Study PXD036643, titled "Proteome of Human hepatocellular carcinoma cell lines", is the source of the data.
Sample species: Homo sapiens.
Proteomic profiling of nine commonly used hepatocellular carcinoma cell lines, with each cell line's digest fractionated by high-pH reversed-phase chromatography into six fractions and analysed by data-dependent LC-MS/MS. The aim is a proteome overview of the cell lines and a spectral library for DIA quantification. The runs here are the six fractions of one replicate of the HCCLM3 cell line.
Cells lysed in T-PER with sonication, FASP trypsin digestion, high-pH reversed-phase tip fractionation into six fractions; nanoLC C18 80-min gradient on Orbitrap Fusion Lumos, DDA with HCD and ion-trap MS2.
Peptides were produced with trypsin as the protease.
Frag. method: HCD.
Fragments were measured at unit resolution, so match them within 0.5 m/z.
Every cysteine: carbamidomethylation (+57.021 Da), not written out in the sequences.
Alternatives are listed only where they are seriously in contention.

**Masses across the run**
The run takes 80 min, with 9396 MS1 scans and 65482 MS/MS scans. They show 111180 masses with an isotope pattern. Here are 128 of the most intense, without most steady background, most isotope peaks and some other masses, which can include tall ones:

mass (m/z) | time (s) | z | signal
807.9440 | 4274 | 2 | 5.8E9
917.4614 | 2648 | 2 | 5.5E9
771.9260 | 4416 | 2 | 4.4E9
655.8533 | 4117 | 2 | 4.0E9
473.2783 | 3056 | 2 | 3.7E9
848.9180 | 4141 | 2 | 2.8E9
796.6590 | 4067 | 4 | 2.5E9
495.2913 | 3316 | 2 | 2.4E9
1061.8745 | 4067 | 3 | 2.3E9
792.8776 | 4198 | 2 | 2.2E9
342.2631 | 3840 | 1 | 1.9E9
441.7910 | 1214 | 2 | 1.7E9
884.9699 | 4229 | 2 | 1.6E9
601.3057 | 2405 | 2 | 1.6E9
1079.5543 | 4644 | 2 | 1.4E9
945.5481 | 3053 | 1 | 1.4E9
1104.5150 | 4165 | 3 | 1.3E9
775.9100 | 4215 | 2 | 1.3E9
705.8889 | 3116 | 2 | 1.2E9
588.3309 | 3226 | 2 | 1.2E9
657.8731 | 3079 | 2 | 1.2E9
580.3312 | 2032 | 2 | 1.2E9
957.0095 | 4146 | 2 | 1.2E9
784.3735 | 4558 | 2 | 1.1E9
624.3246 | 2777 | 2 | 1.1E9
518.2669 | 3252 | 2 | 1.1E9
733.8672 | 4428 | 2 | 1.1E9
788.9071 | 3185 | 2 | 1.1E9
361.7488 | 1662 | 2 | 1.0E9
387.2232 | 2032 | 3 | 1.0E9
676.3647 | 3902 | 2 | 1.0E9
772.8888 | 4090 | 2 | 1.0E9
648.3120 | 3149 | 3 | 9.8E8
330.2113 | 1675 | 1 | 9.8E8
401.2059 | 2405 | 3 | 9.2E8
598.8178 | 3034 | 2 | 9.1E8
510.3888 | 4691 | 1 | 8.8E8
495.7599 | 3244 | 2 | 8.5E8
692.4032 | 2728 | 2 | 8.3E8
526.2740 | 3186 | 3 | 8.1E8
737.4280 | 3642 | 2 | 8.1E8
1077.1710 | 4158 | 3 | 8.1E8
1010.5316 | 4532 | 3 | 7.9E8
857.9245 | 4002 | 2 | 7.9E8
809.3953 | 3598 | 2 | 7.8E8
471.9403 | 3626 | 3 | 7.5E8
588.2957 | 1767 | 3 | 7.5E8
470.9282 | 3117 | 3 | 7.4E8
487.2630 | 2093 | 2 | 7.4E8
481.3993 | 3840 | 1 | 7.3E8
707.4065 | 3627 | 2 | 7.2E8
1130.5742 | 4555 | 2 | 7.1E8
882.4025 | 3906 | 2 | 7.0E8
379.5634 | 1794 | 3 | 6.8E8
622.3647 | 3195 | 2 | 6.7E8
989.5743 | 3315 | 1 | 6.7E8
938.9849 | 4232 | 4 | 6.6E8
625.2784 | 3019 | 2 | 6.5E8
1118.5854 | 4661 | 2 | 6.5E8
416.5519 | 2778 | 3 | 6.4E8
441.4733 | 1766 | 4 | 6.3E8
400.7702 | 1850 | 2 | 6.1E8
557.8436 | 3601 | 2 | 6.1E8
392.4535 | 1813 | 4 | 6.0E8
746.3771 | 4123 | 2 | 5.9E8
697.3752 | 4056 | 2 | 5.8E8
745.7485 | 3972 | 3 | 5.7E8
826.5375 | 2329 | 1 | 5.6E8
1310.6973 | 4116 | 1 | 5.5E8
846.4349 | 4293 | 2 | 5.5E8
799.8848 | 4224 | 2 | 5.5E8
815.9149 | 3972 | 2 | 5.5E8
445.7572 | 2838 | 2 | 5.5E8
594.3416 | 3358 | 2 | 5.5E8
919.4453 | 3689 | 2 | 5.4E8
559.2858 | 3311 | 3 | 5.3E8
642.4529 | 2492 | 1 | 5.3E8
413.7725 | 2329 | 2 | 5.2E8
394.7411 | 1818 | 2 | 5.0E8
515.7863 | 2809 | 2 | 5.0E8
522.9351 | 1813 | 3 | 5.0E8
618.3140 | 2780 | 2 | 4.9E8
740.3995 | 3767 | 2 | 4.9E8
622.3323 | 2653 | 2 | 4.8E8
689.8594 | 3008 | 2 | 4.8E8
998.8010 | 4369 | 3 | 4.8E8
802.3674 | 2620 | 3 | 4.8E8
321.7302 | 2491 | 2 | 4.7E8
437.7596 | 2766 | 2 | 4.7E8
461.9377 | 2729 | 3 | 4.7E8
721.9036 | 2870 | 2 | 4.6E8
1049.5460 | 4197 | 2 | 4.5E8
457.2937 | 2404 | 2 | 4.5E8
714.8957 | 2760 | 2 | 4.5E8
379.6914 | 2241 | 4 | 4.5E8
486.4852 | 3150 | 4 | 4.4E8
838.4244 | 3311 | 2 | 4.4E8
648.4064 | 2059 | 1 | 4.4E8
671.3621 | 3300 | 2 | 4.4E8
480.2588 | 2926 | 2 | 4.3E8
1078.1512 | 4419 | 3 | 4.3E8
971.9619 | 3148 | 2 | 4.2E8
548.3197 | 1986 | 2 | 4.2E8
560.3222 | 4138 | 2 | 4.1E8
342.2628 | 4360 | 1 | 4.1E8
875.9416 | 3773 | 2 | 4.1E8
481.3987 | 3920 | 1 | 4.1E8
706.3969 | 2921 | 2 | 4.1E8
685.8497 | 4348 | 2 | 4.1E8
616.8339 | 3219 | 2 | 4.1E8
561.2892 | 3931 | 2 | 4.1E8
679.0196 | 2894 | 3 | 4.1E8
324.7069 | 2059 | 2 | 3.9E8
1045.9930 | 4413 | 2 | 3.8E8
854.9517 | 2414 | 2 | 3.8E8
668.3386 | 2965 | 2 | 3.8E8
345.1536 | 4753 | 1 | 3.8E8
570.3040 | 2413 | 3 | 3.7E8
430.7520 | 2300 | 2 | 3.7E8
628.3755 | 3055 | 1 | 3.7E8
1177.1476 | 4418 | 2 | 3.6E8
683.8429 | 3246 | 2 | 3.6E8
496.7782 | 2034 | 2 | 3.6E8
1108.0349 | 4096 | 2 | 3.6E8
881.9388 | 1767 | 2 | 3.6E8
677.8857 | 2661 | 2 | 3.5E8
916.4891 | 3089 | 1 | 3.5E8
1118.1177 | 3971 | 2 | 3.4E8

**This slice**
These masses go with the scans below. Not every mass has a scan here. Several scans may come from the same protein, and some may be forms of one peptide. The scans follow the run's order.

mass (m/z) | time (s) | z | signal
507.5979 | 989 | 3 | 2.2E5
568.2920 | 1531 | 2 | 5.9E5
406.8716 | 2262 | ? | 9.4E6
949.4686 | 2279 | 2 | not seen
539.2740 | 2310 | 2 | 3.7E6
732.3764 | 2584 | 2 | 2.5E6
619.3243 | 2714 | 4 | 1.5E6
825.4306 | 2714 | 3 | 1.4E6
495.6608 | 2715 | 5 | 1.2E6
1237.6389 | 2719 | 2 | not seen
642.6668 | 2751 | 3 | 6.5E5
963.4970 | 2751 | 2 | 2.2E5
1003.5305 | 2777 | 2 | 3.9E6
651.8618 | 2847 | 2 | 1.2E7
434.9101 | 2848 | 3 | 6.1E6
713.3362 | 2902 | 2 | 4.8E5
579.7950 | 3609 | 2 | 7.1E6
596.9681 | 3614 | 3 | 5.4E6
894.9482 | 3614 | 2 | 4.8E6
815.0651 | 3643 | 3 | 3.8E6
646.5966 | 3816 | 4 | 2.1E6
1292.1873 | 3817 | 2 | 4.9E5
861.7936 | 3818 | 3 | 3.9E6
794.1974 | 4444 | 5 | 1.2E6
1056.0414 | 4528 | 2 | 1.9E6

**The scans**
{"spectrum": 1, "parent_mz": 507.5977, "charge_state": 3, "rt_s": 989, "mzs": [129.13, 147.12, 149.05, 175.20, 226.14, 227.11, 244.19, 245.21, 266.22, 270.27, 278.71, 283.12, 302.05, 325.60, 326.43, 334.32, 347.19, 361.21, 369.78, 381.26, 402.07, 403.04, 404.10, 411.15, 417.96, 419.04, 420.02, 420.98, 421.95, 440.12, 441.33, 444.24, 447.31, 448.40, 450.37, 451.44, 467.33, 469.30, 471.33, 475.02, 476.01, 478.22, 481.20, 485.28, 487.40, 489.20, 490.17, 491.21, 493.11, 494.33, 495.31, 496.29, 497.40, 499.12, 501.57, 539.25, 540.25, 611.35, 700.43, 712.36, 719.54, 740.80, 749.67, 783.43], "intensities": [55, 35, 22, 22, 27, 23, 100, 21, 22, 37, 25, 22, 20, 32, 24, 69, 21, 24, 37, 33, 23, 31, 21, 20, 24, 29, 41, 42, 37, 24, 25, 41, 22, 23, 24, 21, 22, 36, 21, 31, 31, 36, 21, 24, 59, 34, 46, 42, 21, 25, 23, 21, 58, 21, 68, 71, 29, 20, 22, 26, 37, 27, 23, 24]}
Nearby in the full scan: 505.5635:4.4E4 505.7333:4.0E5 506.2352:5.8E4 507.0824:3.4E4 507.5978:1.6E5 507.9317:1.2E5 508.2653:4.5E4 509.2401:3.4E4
Matched peaks:
244.19 → y2
539.25 → b4
334.32 → b5++
501.57 → prec-H2O+++
129.13 → y1-H2O
369.78 → b6++
270.27 → b4++
147.12 → y1
381.26 → y3
540.25 → b4 iso1
226.14 → y2-H2O
712.36 → y6
494.33 → y4
783.43 → y7
402.07 → b3
Matches:
1) KCLHQAASMIHPK, probability 0.99

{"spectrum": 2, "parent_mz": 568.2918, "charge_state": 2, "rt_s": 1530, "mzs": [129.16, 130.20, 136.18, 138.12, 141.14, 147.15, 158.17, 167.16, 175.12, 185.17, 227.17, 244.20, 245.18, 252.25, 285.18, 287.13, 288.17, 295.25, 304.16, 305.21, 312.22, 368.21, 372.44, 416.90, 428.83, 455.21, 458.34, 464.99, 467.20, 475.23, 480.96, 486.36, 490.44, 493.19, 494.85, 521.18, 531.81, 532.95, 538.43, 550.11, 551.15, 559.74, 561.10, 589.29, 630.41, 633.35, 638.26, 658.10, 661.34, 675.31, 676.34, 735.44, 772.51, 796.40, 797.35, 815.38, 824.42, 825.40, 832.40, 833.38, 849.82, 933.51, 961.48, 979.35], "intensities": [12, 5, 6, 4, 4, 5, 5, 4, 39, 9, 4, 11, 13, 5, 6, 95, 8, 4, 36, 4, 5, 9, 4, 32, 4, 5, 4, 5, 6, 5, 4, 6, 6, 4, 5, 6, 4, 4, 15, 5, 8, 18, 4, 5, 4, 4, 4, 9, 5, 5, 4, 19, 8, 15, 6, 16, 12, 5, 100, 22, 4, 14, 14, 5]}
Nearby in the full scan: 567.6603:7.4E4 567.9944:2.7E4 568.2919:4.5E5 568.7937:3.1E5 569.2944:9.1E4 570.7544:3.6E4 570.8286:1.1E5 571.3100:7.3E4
Matched peaks:
832.40 → y6
287.13 → b2-NH3
175.12 → y1
304.16 → b2
416.90 → y6++
833.38 → y6 iso1
735.44 → y5
815.38 → y6-NH3
796.40 → a6
933.51 → a7
961.48 → b7
824.42 → b6
368.21 → y5++
136.18 → imm Y
158.17 → y1-NH3
475.23 → y3
494.85 → y7++
661.34 → b5
825.40 → b6 iso1
312.22 → y2
638.26 → y4
295.25 → y2-NH3
633.35 → a5
Matches:
1) FRPPYYHR, probability 0.99

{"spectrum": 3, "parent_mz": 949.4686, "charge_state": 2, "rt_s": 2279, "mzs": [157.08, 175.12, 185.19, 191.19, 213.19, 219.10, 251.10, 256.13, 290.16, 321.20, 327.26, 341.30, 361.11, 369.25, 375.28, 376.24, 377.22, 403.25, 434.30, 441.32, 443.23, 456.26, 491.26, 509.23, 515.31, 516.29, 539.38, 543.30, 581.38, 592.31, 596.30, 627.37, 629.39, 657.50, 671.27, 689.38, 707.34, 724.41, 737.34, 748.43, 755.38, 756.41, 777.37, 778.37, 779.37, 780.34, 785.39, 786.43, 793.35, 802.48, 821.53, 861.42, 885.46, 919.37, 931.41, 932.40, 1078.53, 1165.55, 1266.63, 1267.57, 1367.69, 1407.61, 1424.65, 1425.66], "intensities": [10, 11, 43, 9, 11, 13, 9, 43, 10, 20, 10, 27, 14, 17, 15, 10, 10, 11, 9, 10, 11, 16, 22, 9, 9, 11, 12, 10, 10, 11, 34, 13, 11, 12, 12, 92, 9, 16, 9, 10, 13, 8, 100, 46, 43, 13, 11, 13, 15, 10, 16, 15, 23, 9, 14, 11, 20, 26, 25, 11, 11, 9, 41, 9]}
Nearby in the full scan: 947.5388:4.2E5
Matched peaks:
185.19 → b2
256.13 → b3
1424.65 → y14
596.30 → y6
1165.55 → y11
1266.63 → y12
1078.53 → y10
724.41 → y7
456.26 → b5-H2O
375.28 → a4
861.42 → y8
539.38 → y5
403.25 → b4
1367.69 → y13
175.12 → y1
1267.57 → y12 iso1
802.48 → b9-H2O
157.08 → a2 or y1-H2O
748.43 → y15++ or b16-H2O++
1407.61 → y14-NH3
707.34 → y7-NH3
1425.66 → y14 iso1
Matches:
1) LAAFAGTTSGCHQGPGPLR, probability 0.99

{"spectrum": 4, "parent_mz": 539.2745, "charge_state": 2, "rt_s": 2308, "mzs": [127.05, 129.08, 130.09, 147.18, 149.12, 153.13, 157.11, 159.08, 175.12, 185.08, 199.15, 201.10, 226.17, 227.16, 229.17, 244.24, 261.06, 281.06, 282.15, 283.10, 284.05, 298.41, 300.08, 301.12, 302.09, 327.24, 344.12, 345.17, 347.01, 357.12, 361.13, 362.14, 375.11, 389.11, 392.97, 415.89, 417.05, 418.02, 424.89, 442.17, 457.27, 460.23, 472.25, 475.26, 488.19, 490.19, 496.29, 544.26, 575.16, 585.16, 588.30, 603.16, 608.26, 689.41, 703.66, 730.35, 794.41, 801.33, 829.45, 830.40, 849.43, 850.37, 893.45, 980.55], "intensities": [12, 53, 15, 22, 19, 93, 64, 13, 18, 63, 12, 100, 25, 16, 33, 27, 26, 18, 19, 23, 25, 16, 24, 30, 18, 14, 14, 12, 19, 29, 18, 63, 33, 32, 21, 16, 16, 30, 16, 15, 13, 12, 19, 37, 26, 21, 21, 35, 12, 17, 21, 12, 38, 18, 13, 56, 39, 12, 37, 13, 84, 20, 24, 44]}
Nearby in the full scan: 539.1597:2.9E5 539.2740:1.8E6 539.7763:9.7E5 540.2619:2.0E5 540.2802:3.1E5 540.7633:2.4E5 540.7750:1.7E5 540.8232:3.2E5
Matched peaks:
201.10 → a2
849.43 → y7
362.14 → y3
129.08 → y1-H2O
980.55 → y8
475.26 → y4
229.17 → b2
389.11 → b3
261.06 → y2
147.18 → y1
490.19 → b4
588.30 → y5
850.37 → y7 iso1
361.13 → a3
689.41 → y6
585.16 → b5-H2O
457.27 → y4-H2O
603.16 → b5
Matches:
1) PMCTLLTNK, probability 0.99

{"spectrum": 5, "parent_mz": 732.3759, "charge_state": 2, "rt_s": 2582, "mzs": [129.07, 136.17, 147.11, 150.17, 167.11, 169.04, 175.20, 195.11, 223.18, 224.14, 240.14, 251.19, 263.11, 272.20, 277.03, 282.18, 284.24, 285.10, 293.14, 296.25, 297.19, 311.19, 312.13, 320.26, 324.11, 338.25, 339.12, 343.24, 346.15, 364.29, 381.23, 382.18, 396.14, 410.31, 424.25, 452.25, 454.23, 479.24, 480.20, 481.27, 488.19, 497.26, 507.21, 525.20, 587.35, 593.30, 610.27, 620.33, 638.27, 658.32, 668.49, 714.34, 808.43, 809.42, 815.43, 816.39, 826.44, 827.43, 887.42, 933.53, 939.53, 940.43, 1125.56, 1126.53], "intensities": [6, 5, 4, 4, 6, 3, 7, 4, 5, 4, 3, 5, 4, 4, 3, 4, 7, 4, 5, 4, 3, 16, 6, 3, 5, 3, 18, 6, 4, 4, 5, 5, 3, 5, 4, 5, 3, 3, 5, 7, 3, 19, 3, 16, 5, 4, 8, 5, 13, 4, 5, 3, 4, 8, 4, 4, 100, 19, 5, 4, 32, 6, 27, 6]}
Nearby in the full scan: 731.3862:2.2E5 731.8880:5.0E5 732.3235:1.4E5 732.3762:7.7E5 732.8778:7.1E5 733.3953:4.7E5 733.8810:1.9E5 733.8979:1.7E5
Matched peaks:
826.44 → y9
939.53 → y10
1125.56 → y11
497.26 → a5
827.43 → y9 iso1
339.12 → b4
525.20 → b5
311.19 → a4
638.27 → b6
809.42 → y9-NH3
610.27 → a6
175.20 → y1
940.43 → y10 iso1
1126.53 → y11 iso1
587.35 → y6
620.33 → b6-H2O
808.43 → y9-H2O
658.32 → y7
346.15 → y3
272.20 → y2-NH3
507.21 → b5-H2O
Matches:
1) GSGHWLPAAGLAGNR, probability 0.99

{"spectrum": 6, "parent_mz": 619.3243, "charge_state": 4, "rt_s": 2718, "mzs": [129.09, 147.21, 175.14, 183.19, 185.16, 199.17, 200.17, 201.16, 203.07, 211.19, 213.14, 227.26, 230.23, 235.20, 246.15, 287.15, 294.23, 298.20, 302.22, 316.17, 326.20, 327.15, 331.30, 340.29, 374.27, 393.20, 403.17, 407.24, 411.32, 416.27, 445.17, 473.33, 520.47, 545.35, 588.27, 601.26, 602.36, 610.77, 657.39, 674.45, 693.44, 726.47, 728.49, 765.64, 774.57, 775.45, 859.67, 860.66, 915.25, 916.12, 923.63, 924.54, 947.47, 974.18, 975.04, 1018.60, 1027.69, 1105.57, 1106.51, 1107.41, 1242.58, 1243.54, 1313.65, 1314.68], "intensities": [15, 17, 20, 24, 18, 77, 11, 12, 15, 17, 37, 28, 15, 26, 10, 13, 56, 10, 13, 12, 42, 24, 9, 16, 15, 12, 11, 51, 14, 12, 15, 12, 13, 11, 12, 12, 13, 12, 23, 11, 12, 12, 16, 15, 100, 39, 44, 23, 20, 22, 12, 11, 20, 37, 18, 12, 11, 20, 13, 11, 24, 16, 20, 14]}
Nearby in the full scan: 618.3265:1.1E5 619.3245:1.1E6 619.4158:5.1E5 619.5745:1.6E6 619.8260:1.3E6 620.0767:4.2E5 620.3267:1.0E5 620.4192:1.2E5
Matched peaks:
774.57 → y13++
199.17 → a2
859.67 → y15++
974.18 → y17++
227.26 → b2
1242.58 → y10
657.39 → y11++ or y5-NH3
1105.57 → y9
947.47 → y7
1313.65 → y11
175.14 → y1
1243.54 → y10 iso1
1314.68 → y11 iso1
1106.51 → y9 iso1
923.63 → y16++
601.26 → b17+++ or a6
416.27 → y3
1018.60 → y8
674.45 → y5
545.35 → y4
Matches:
1) ILSDVTQGLPHAHSACLEELKR, probability 0.99

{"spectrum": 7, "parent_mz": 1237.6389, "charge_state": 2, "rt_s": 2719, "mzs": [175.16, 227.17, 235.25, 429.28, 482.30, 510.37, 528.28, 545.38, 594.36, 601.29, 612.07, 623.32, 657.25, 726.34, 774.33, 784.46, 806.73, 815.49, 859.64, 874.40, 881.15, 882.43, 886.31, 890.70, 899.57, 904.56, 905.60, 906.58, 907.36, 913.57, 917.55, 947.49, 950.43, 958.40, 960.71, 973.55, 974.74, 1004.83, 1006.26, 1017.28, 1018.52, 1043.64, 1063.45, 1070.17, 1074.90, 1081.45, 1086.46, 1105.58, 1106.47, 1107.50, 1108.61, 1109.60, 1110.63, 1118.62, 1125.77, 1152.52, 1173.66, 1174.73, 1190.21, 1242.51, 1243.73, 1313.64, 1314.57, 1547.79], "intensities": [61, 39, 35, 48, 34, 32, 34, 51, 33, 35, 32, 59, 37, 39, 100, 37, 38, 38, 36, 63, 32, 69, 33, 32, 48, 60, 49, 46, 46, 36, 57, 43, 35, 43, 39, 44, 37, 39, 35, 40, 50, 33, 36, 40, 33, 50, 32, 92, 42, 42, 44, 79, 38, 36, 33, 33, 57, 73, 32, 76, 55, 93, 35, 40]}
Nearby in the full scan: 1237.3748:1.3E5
Same neutral mass as scan 6, in a different charge state and at about the same time. Recurring here: scan 6's y1, y4, y7, y8, y9, y10, y11 and y15++.
Matched peaks:
1313.64 → y11
1105.58 → y9
1242.51 → y10
175.16 → y1
545.38 → y4
1018.52 → y8
429.28 → b4
947.49 → y7
1106.47 → y9 iso1
1547.79 → y13
227.17 → b2
859.64 → y15++
1314.57 → y11 iso1
528.28 → b5
Matches:
1) ILSDVTQGLPHAHSACLEELKR, probability 0.99

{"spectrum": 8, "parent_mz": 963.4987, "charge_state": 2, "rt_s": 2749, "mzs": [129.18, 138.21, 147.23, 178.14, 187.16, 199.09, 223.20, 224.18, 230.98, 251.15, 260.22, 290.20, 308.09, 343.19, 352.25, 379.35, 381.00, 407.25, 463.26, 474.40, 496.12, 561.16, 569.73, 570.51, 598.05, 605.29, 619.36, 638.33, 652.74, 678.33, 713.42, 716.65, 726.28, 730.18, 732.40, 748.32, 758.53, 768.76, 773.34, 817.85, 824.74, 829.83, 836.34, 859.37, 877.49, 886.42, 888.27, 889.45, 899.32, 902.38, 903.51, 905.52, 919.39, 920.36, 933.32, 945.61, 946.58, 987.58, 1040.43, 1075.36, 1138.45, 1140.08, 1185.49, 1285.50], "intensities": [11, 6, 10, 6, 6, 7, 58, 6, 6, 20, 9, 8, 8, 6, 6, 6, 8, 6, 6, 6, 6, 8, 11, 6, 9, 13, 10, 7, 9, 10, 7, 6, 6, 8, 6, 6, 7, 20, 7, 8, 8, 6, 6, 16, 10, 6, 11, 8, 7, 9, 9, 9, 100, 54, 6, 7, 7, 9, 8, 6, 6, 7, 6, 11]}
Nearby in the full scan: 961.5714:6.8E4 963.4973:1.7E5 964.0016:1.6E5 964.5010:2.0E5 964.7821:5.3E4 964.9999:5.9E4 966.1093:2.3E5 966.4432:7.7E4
Matched peaks:
223.20 → a2
251.15 → b2
569.73 → b10++
129.18 → y1-H2O
147.23 → y1
619.36 → b11++
903.51 → y8
260.22 → y2
308.09 → b3
1040.43 → y9
290.20 → b3-H2O
758.53 → b7
474.40 → y4
1138.45 → b10
407.25 → b4
379.35 → a4
Matches:
1) HIGVGMYQHDVSQTLLK, probability 0.99

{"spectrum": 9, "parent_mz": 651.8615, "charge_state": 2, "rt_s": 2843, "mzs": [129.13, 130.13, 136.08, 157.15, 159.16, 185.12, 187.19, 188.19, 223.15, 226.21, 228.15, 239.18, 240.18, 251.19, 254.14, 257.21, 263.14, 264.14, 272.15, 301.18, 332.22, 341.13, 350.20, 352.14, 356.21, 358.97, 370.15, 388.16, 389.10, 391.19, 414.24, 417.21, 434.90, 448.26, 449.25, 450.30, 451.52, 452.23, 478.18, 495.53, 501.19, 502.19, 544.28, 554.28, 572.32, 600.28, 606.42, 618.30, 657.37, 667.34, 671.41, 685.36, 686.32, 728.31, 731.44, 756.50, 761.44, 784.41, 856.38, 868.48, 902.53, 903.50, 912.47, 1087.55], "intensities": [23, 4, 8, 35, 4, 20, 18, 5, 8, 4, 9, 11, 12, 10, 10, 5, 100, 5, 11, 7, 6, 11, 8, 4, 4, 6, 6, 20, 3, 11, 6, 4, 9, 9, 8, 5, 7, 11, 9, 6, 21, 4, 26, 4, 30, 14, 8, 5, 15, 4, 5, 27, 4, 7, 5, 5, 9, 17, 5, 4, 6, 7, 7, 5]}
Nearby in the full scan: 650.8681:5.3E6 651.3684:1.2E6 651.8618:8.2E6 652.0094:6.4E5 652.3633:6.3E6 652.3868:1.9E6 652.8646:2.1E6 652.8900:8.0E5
Matched peaks:
263.14 → y2
157.15 → a2
572.32 → b5
685.36 → b6
544.28 → a5
501.19 → y4-H2O
185.12 → b2
784.41 → b7
657.37 → a6
272.15 → b3
391.19 → y3
254.14 → b3-H2O
434.90 → y7++
136.08 → imm Y
912.47 → b8
756.50 → a7
731.44 → y6
618.30 → y5
868.48 → y7
686.32 → b6 iso1
667.34 → b6-H2O
554.28 → b5-H2O
417.21 → b4-H2O
Matches:
1) AISYHLVQKPF, probability 0.99

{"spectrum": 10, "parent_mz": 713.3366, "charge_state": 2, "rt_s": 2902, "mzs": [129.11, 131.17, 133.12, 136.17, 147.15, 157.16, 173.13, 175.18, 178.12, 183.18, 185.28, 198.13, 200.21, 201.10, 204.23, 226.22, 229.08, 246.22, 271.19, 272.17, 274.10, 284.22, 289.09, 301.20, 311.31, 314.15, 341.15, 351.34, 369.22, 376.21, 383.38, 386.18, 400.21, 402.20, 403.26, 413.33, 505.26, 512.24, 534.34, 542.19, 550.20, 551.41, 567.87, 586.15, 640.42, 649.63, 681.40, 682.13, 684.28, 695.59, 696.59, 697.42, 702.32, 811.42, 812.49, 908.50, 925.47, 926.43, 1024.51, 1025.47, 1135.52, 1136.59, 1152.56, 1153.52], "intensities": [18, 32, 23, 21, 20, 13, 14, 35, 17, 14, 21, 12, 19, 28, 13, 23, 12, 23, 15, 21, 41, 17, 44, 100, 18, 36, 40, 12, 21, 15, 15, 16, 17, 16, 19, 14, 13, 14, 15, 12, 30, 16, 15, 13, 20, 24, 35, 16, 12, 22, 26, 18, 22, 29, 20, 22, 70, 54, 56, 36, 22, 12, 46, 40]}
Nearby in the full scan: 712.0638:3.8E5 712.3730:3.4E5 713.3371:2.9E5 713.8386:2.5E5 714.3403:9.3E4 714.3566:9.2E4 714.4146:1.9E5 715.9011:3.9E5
Matched peaks:
925.47 → y7
1024.51 → y8
1152.56 → y9
289.09 → y2
274.10 → b2
1153.52 → y9 iso1
1025.47 → y8 iso1
175.18 → y1
550.20 → y4
811.42 → y6
246.22 → a2
1135.52 → y9-NH3
272.17 → y2-NH3
812.49 → y6 iso1
403.26 → y3
402.20 → b3
386.18 → y3-NH3
271.19 → y2-H2O
157.16 → y1-H2O
1136.59 → y9-NH3 iso1
Matches:
1) ICQVNNFFNNR, probability 0.99

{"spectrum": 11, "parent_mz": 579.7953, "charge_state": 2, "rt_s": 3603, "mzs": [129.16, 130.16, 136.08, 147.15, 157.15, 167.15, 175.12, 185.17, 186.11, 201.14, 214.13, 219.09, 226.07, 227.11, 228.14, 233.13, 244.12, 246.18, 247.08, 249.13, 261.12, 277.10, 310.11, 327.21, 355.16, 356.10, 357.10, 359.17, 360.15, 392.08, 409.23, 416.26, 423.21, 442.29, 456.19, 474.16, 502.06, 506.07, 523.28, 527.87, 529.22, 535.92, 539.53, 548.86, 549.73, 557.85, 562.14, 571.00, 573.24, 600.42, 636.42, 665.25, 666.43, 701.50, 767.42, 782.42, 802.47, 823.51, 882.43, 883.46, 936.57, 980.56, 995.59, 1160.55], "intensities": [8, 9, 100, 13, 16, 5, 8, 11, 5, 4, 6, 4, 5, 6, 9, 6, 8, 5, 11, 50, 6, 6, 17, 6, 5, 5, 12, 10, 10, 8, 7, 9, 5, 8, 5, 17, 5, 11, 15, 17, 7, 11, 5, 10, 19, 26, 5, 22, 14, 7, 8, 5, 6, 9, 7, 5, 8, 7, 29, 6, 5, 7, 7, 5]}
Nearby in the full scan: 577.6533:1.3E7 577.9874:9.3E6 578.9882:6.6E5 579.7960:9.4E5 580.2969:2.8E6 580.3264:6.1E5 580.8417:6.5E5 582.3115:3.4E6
Matched peaks:
249.13 → a2
882.43 → y7
571.00 → prec-H2O++
310.11 → y2
523.28 → y4
147.15 → y1
130.16 → y1-NH3
392.08 → b3
636.42 → y5
129.16 → y1-H2O
767.42 → y6
409.23 → y3
277.10 → b2
883.46 → y7 iso1
Matches:
1) YLDMLNVYK, probability 0.99

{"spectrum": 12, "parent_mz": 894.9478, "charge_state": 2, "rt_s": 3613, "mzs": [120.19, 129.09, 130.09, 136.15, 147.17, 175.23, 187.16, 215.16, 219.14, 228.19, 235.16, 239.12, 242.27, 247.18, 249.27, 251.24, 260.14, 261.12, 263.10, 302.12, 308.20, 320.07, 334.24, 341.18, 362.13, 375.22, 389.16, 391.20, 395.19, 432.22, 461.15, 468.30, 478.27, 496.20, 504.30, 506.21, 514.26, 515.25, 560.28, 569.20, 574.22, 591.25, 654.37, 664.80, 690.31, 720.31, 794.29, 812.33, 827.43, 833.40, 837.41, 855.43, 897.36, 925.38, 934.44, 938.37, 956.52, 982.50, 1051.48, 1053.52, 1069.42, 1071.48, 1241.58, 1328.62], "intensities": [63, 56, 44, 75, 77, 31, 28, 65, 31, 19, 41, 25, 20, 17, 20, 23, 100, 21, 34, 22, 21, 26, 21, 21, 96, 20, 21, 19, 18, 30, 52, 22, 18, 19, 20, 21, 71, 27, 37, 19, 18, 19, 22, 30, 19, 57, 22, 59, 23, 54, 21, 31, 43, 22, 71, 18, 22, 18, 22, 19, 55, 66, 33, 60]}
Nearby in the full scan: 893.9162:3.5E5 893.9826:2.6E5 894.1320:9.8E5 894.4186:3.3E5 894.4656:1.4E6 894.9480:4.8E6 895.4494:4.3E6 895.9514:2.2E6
Matched peaks:
260.14 → y2
362.13 → b3
147.17 → y1
934.44 → y9
1071.48 → y10
215.16 → b2
120.19 → imm F
1328.62 → y13
720.31 → y7
129.09 → y1-H2O
1069.42 → b10
833.40 → y8
461.15 → b4
560.28 → y6
1241.58 → y12
855.43 → b8
432.22 → y4
664.80 → y13++
187.16 → a2
827.43 → a8
1051.48 → b10-H2O
956.52 → b9
837.41 → b8-H2O
334.24 → a3
375.22 → y3
690.31 → a7
1053.52 → y10-H2O
938.37 → b9-H2O
Matches:
1) VDFVSGLHTLCGAGDIK, probability 0.99

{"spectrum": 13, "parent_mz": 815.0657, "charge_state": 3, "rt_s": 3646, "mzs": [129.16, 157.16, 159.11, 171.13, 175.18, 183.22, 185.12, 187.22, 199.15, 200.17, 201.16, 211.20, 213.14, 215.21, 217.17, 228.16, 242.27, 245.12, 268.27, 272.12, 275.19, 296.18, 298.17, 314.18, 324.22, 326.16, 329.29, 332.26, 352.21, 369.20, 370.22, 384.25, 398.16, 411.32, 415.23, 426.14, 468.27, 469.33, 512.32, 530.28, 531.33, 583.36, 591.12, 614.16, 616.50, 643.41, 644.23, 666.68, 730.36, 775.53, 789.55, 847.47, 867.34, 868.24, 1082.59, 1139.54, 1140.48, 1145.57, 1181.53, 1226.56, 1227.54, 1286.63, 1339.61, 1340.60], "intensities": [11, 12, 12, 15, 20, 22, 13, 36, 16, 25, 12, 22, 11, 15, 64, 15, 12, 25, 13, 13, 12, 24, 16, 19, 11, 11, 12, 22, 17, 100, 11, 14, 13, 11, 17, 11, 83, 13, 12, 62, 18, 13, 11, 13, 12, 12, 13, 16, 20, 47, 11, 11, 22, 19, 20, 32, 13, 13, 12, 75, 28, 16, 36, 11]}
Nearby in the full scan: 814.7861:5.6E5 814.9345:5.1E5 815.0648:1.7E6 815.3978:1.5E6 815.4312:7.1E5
Matched peaks:
369.20 → y3
468.27 → y4
1226.56 → y11
217.17 → b2
530.28 → b5-H2O
775.53 → y14++
1339.61 → y12
1139.54 → y10
1227.54 → y11 iso1
296.18 → b3-H2O
867.34 → y7
175.18 → y1
730.36 → y6
1082.59 → y9
314.18 → b3
531.33 → b5-H2O iso1
352.21 → y3-NH3
1286.63 → b13-H2O
469.33 → y4 iso1
1140.48 → y10 iso1
272.12 → y2
583.36 → y5
185.12 → y3++
370.22 → y3 iso1
1340.60 → y12 iso1
Matches:
1) ESPFSTSASPLLSGSQHFDVPPR, probability 0.99

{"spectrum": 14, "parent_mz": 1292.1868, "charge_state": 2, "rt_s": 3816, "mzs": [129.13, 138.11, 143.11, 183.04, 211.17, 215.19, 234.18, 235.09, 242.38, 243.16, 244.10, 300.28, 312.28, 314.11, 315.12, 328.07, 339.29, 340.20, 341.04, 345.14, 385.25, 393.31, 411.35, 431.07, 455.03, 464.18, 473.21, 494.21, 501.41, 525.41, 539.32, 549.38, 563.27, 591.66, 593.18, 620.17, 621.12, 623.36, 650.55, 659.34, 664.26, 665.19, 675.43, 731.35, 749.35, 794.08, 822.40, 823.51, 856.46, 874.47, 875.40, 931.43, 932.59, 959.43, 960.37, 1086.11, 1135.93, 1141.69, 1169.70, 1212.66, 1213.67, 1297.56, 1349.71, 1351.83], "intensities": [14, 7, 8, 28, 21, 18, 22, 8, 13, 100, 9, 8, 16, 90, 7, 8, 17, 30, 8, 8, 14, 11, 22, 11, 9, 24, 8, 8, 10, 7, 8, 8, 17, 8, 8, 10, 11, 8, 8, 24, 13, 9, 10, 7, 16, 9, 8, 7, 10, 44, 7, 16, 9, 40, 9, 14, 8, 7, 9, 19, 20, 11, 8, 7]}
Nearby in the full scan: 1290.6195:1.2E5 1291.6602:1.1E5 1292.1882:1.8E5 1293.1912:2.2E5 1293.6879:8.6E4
Matched peaks:
243.16 → b2
314.11 → b3
874.47 → y8
464.18 → y4
234.18 → y2
1212.66 → y11
215.19 → a2
563.27 → y5
1086.11 → y19++
385.25 → a4
129.13 → y1-H2O
664.26 → y6
856.46 → y8-H2O
675.43 → y12++
1349.71 → y12
623.36 → b6
345.14 → y3-H2O
875.40 → y8 iso1
Matches:
1) LEAVPLEFGDYHPLKPITVTESK, probability 0.99

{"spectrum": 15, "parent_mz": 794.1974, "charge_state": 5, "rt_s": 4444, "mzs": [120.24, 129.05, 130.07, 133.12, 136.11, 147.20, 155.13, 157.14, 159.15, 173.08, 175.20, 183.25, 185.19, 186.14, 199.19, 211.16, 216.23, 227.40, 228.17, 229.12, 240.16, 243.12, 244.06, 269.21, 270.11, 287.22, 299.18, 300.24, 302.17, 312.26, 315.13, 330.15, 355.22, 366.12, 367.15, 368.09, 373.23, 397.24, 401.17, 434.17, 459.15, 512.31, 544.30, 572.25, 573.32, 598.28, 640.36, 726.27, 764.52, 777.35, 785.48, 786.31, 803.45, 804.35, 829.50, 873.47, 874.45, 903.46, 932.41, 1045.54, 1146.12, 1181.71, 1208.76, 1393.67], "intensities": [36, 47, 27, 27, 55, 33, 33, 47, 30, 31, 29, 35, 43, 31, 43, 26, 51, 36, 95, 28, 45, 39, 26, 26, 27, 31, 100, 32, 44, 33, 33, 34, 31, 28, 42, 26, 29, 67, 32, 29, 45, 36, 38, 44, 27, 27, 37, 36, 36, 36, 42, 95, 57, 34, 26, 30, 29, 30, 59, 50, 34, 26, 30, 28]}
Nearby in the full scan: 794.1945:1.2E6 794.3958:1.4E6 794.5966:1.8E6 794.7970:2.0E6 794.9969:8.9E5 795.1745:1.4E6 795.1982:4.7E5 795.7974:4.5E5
Matched peaks:
299.18 → b3
228.17 → b2
397.24 → y3
932.41 → y7
803.45 → y6
136.11 → imm Y
1045.54 → y8
129.05 → y1-H2O
572.25 → b5
199.19 → y3++
640.36 → y5
512.31 → y4
726.27 → b7
120.24 → imm F
804.35 → y6 iso1
147.20 → y1
1208.76 → y9
873.47 → b8
1393.67 → y11
211.16 → b2-NH3
Matches:
1) LNAICPGFVNTAILESIEKEENMGQYIEYKDHIK, probability 0.90

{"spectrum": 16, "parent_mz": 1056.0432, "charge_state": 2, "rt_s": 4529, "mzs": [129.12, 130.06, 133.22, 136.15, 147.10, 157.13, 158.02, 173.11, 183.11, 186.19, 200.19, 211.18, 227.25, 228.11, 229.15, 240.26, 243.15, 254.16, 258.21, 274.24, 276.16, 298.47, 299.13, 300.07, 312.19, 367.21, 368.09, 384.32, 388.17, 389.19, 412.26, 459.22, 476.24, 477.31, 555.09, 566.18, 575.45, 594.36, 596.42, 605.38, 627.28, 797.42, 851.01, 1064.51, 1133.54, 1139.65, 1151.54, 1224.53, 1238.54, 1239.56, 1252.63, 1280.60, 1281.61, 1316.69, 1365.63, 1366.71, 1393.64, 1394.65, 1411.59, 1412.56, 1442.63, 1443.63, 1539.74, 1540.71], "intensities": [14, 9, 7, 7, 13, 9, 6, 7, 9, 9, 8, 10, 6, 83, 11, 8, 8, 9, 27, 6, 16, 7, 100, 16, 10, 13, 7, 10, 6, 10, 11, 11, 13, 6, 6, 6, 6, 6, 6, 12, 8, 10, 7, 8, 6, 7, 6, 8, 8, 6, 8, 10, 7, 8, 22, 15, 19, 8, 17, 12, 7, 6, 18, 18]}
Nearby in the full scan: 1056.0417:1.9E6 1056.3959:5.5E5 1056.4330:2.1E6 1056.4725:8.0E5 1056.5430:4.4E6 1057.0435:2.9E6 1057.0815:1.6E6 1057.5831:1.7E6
Matched peaks: nothing assigned
Matches: no peptide assigned

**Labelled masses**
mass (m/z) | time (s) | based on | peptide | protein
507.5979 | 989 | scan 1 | KCLHQAASMIHPK | CNOT10
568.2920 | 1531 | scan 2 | FRPPYYHR | HGD
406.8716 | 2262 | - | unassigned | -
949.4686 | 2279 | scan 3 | LAAFAGTTSGCHQGPGPLR | PRAG1
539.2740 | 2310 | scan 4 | PMCTLLTNK | CNOT10
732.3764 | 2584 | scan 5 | GSGHWLPAAGLAGNR | PRAG1
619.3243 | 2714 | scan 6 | ILSDVTQGLPHAHSACLEELKR | VEZT
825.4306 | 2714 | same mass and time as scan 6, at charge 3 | ILSDVTQGLPHAHSACLEELKR | VEZT
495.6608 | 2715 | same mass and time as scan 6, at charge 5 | ILSDVTQGLPHAHSACLEELKR | VEZT
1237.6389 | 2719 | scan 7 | ILSDVTQGLPHAHSACLEELKR | VEZT
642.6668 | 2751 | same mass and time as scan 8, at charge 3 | HIGVGMYQHDVSQTLLK | SRBD1
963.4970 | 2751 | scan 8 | HIGVGMYQHDVSQTLLK | SRBD1
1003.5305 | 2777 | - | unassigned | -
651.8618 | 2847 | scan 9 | AISYHLVQKPF | TBRG4
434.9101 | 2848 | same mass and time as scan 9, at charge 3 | AISYHLVQKPF | TBRG4
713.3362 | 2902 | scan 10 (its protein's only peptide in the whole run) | ICQVNNFFNNR | CENPE (rests on one peptide)
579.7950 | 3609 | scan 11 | YLDMLNVYK | XPO1
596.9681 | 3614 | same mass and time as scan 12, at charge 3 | VDFVSGLHTLCGAGDIK | HGD
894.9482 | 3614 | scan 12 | VDFVSGLHTLCGAGDIK | HGD
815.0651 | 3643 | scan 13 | ESPFSTSASPLLSGSQHFDVPPR | XPO1
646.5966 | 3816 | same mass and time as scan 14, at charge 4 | LEAVPLEFGDYHPLKPITVTESK | VPS35L
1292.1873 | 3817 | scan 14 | LEAVPLEFGDYHPLKPITVTESK | VPS35L
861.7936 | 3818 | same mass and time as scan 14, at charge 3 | LEAVPLEFGDYHPLKPITVTESK | VPS35L
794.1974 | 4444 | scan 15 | LNAICPGFVNTAILESIEKEENMGQYIEYKDHIK | HPGD
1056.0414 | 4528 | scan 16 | unassigned | -

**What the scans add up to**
- Scans 1 and 4: 2 peptides of CCR4-NOT transcription complex subunit 10 (CNOT10, Q9H9A5). These scans cover residues 345-353 and 664-676 of its 744 residues.
- Scans 2 and 12: 2 peptides of Homogentisate 1,2-dioxygenase (HGD, Q93099). These scans cover residues 110-126 and 329-336 of its 445 residues.
- Scans 3 and 5: 2 peptides of Inactive tyrosine-protein kinase PRAG1 (PRAG1, Q86YV5). These scans cover residues 211-229 and 888-902 of its 1406 residues.
- Scans 11 and 13: 2 peptides of Exportin-1 (XPO1, O14980). These scans cover residues 383-405 and 714-722 of its 1071 residues.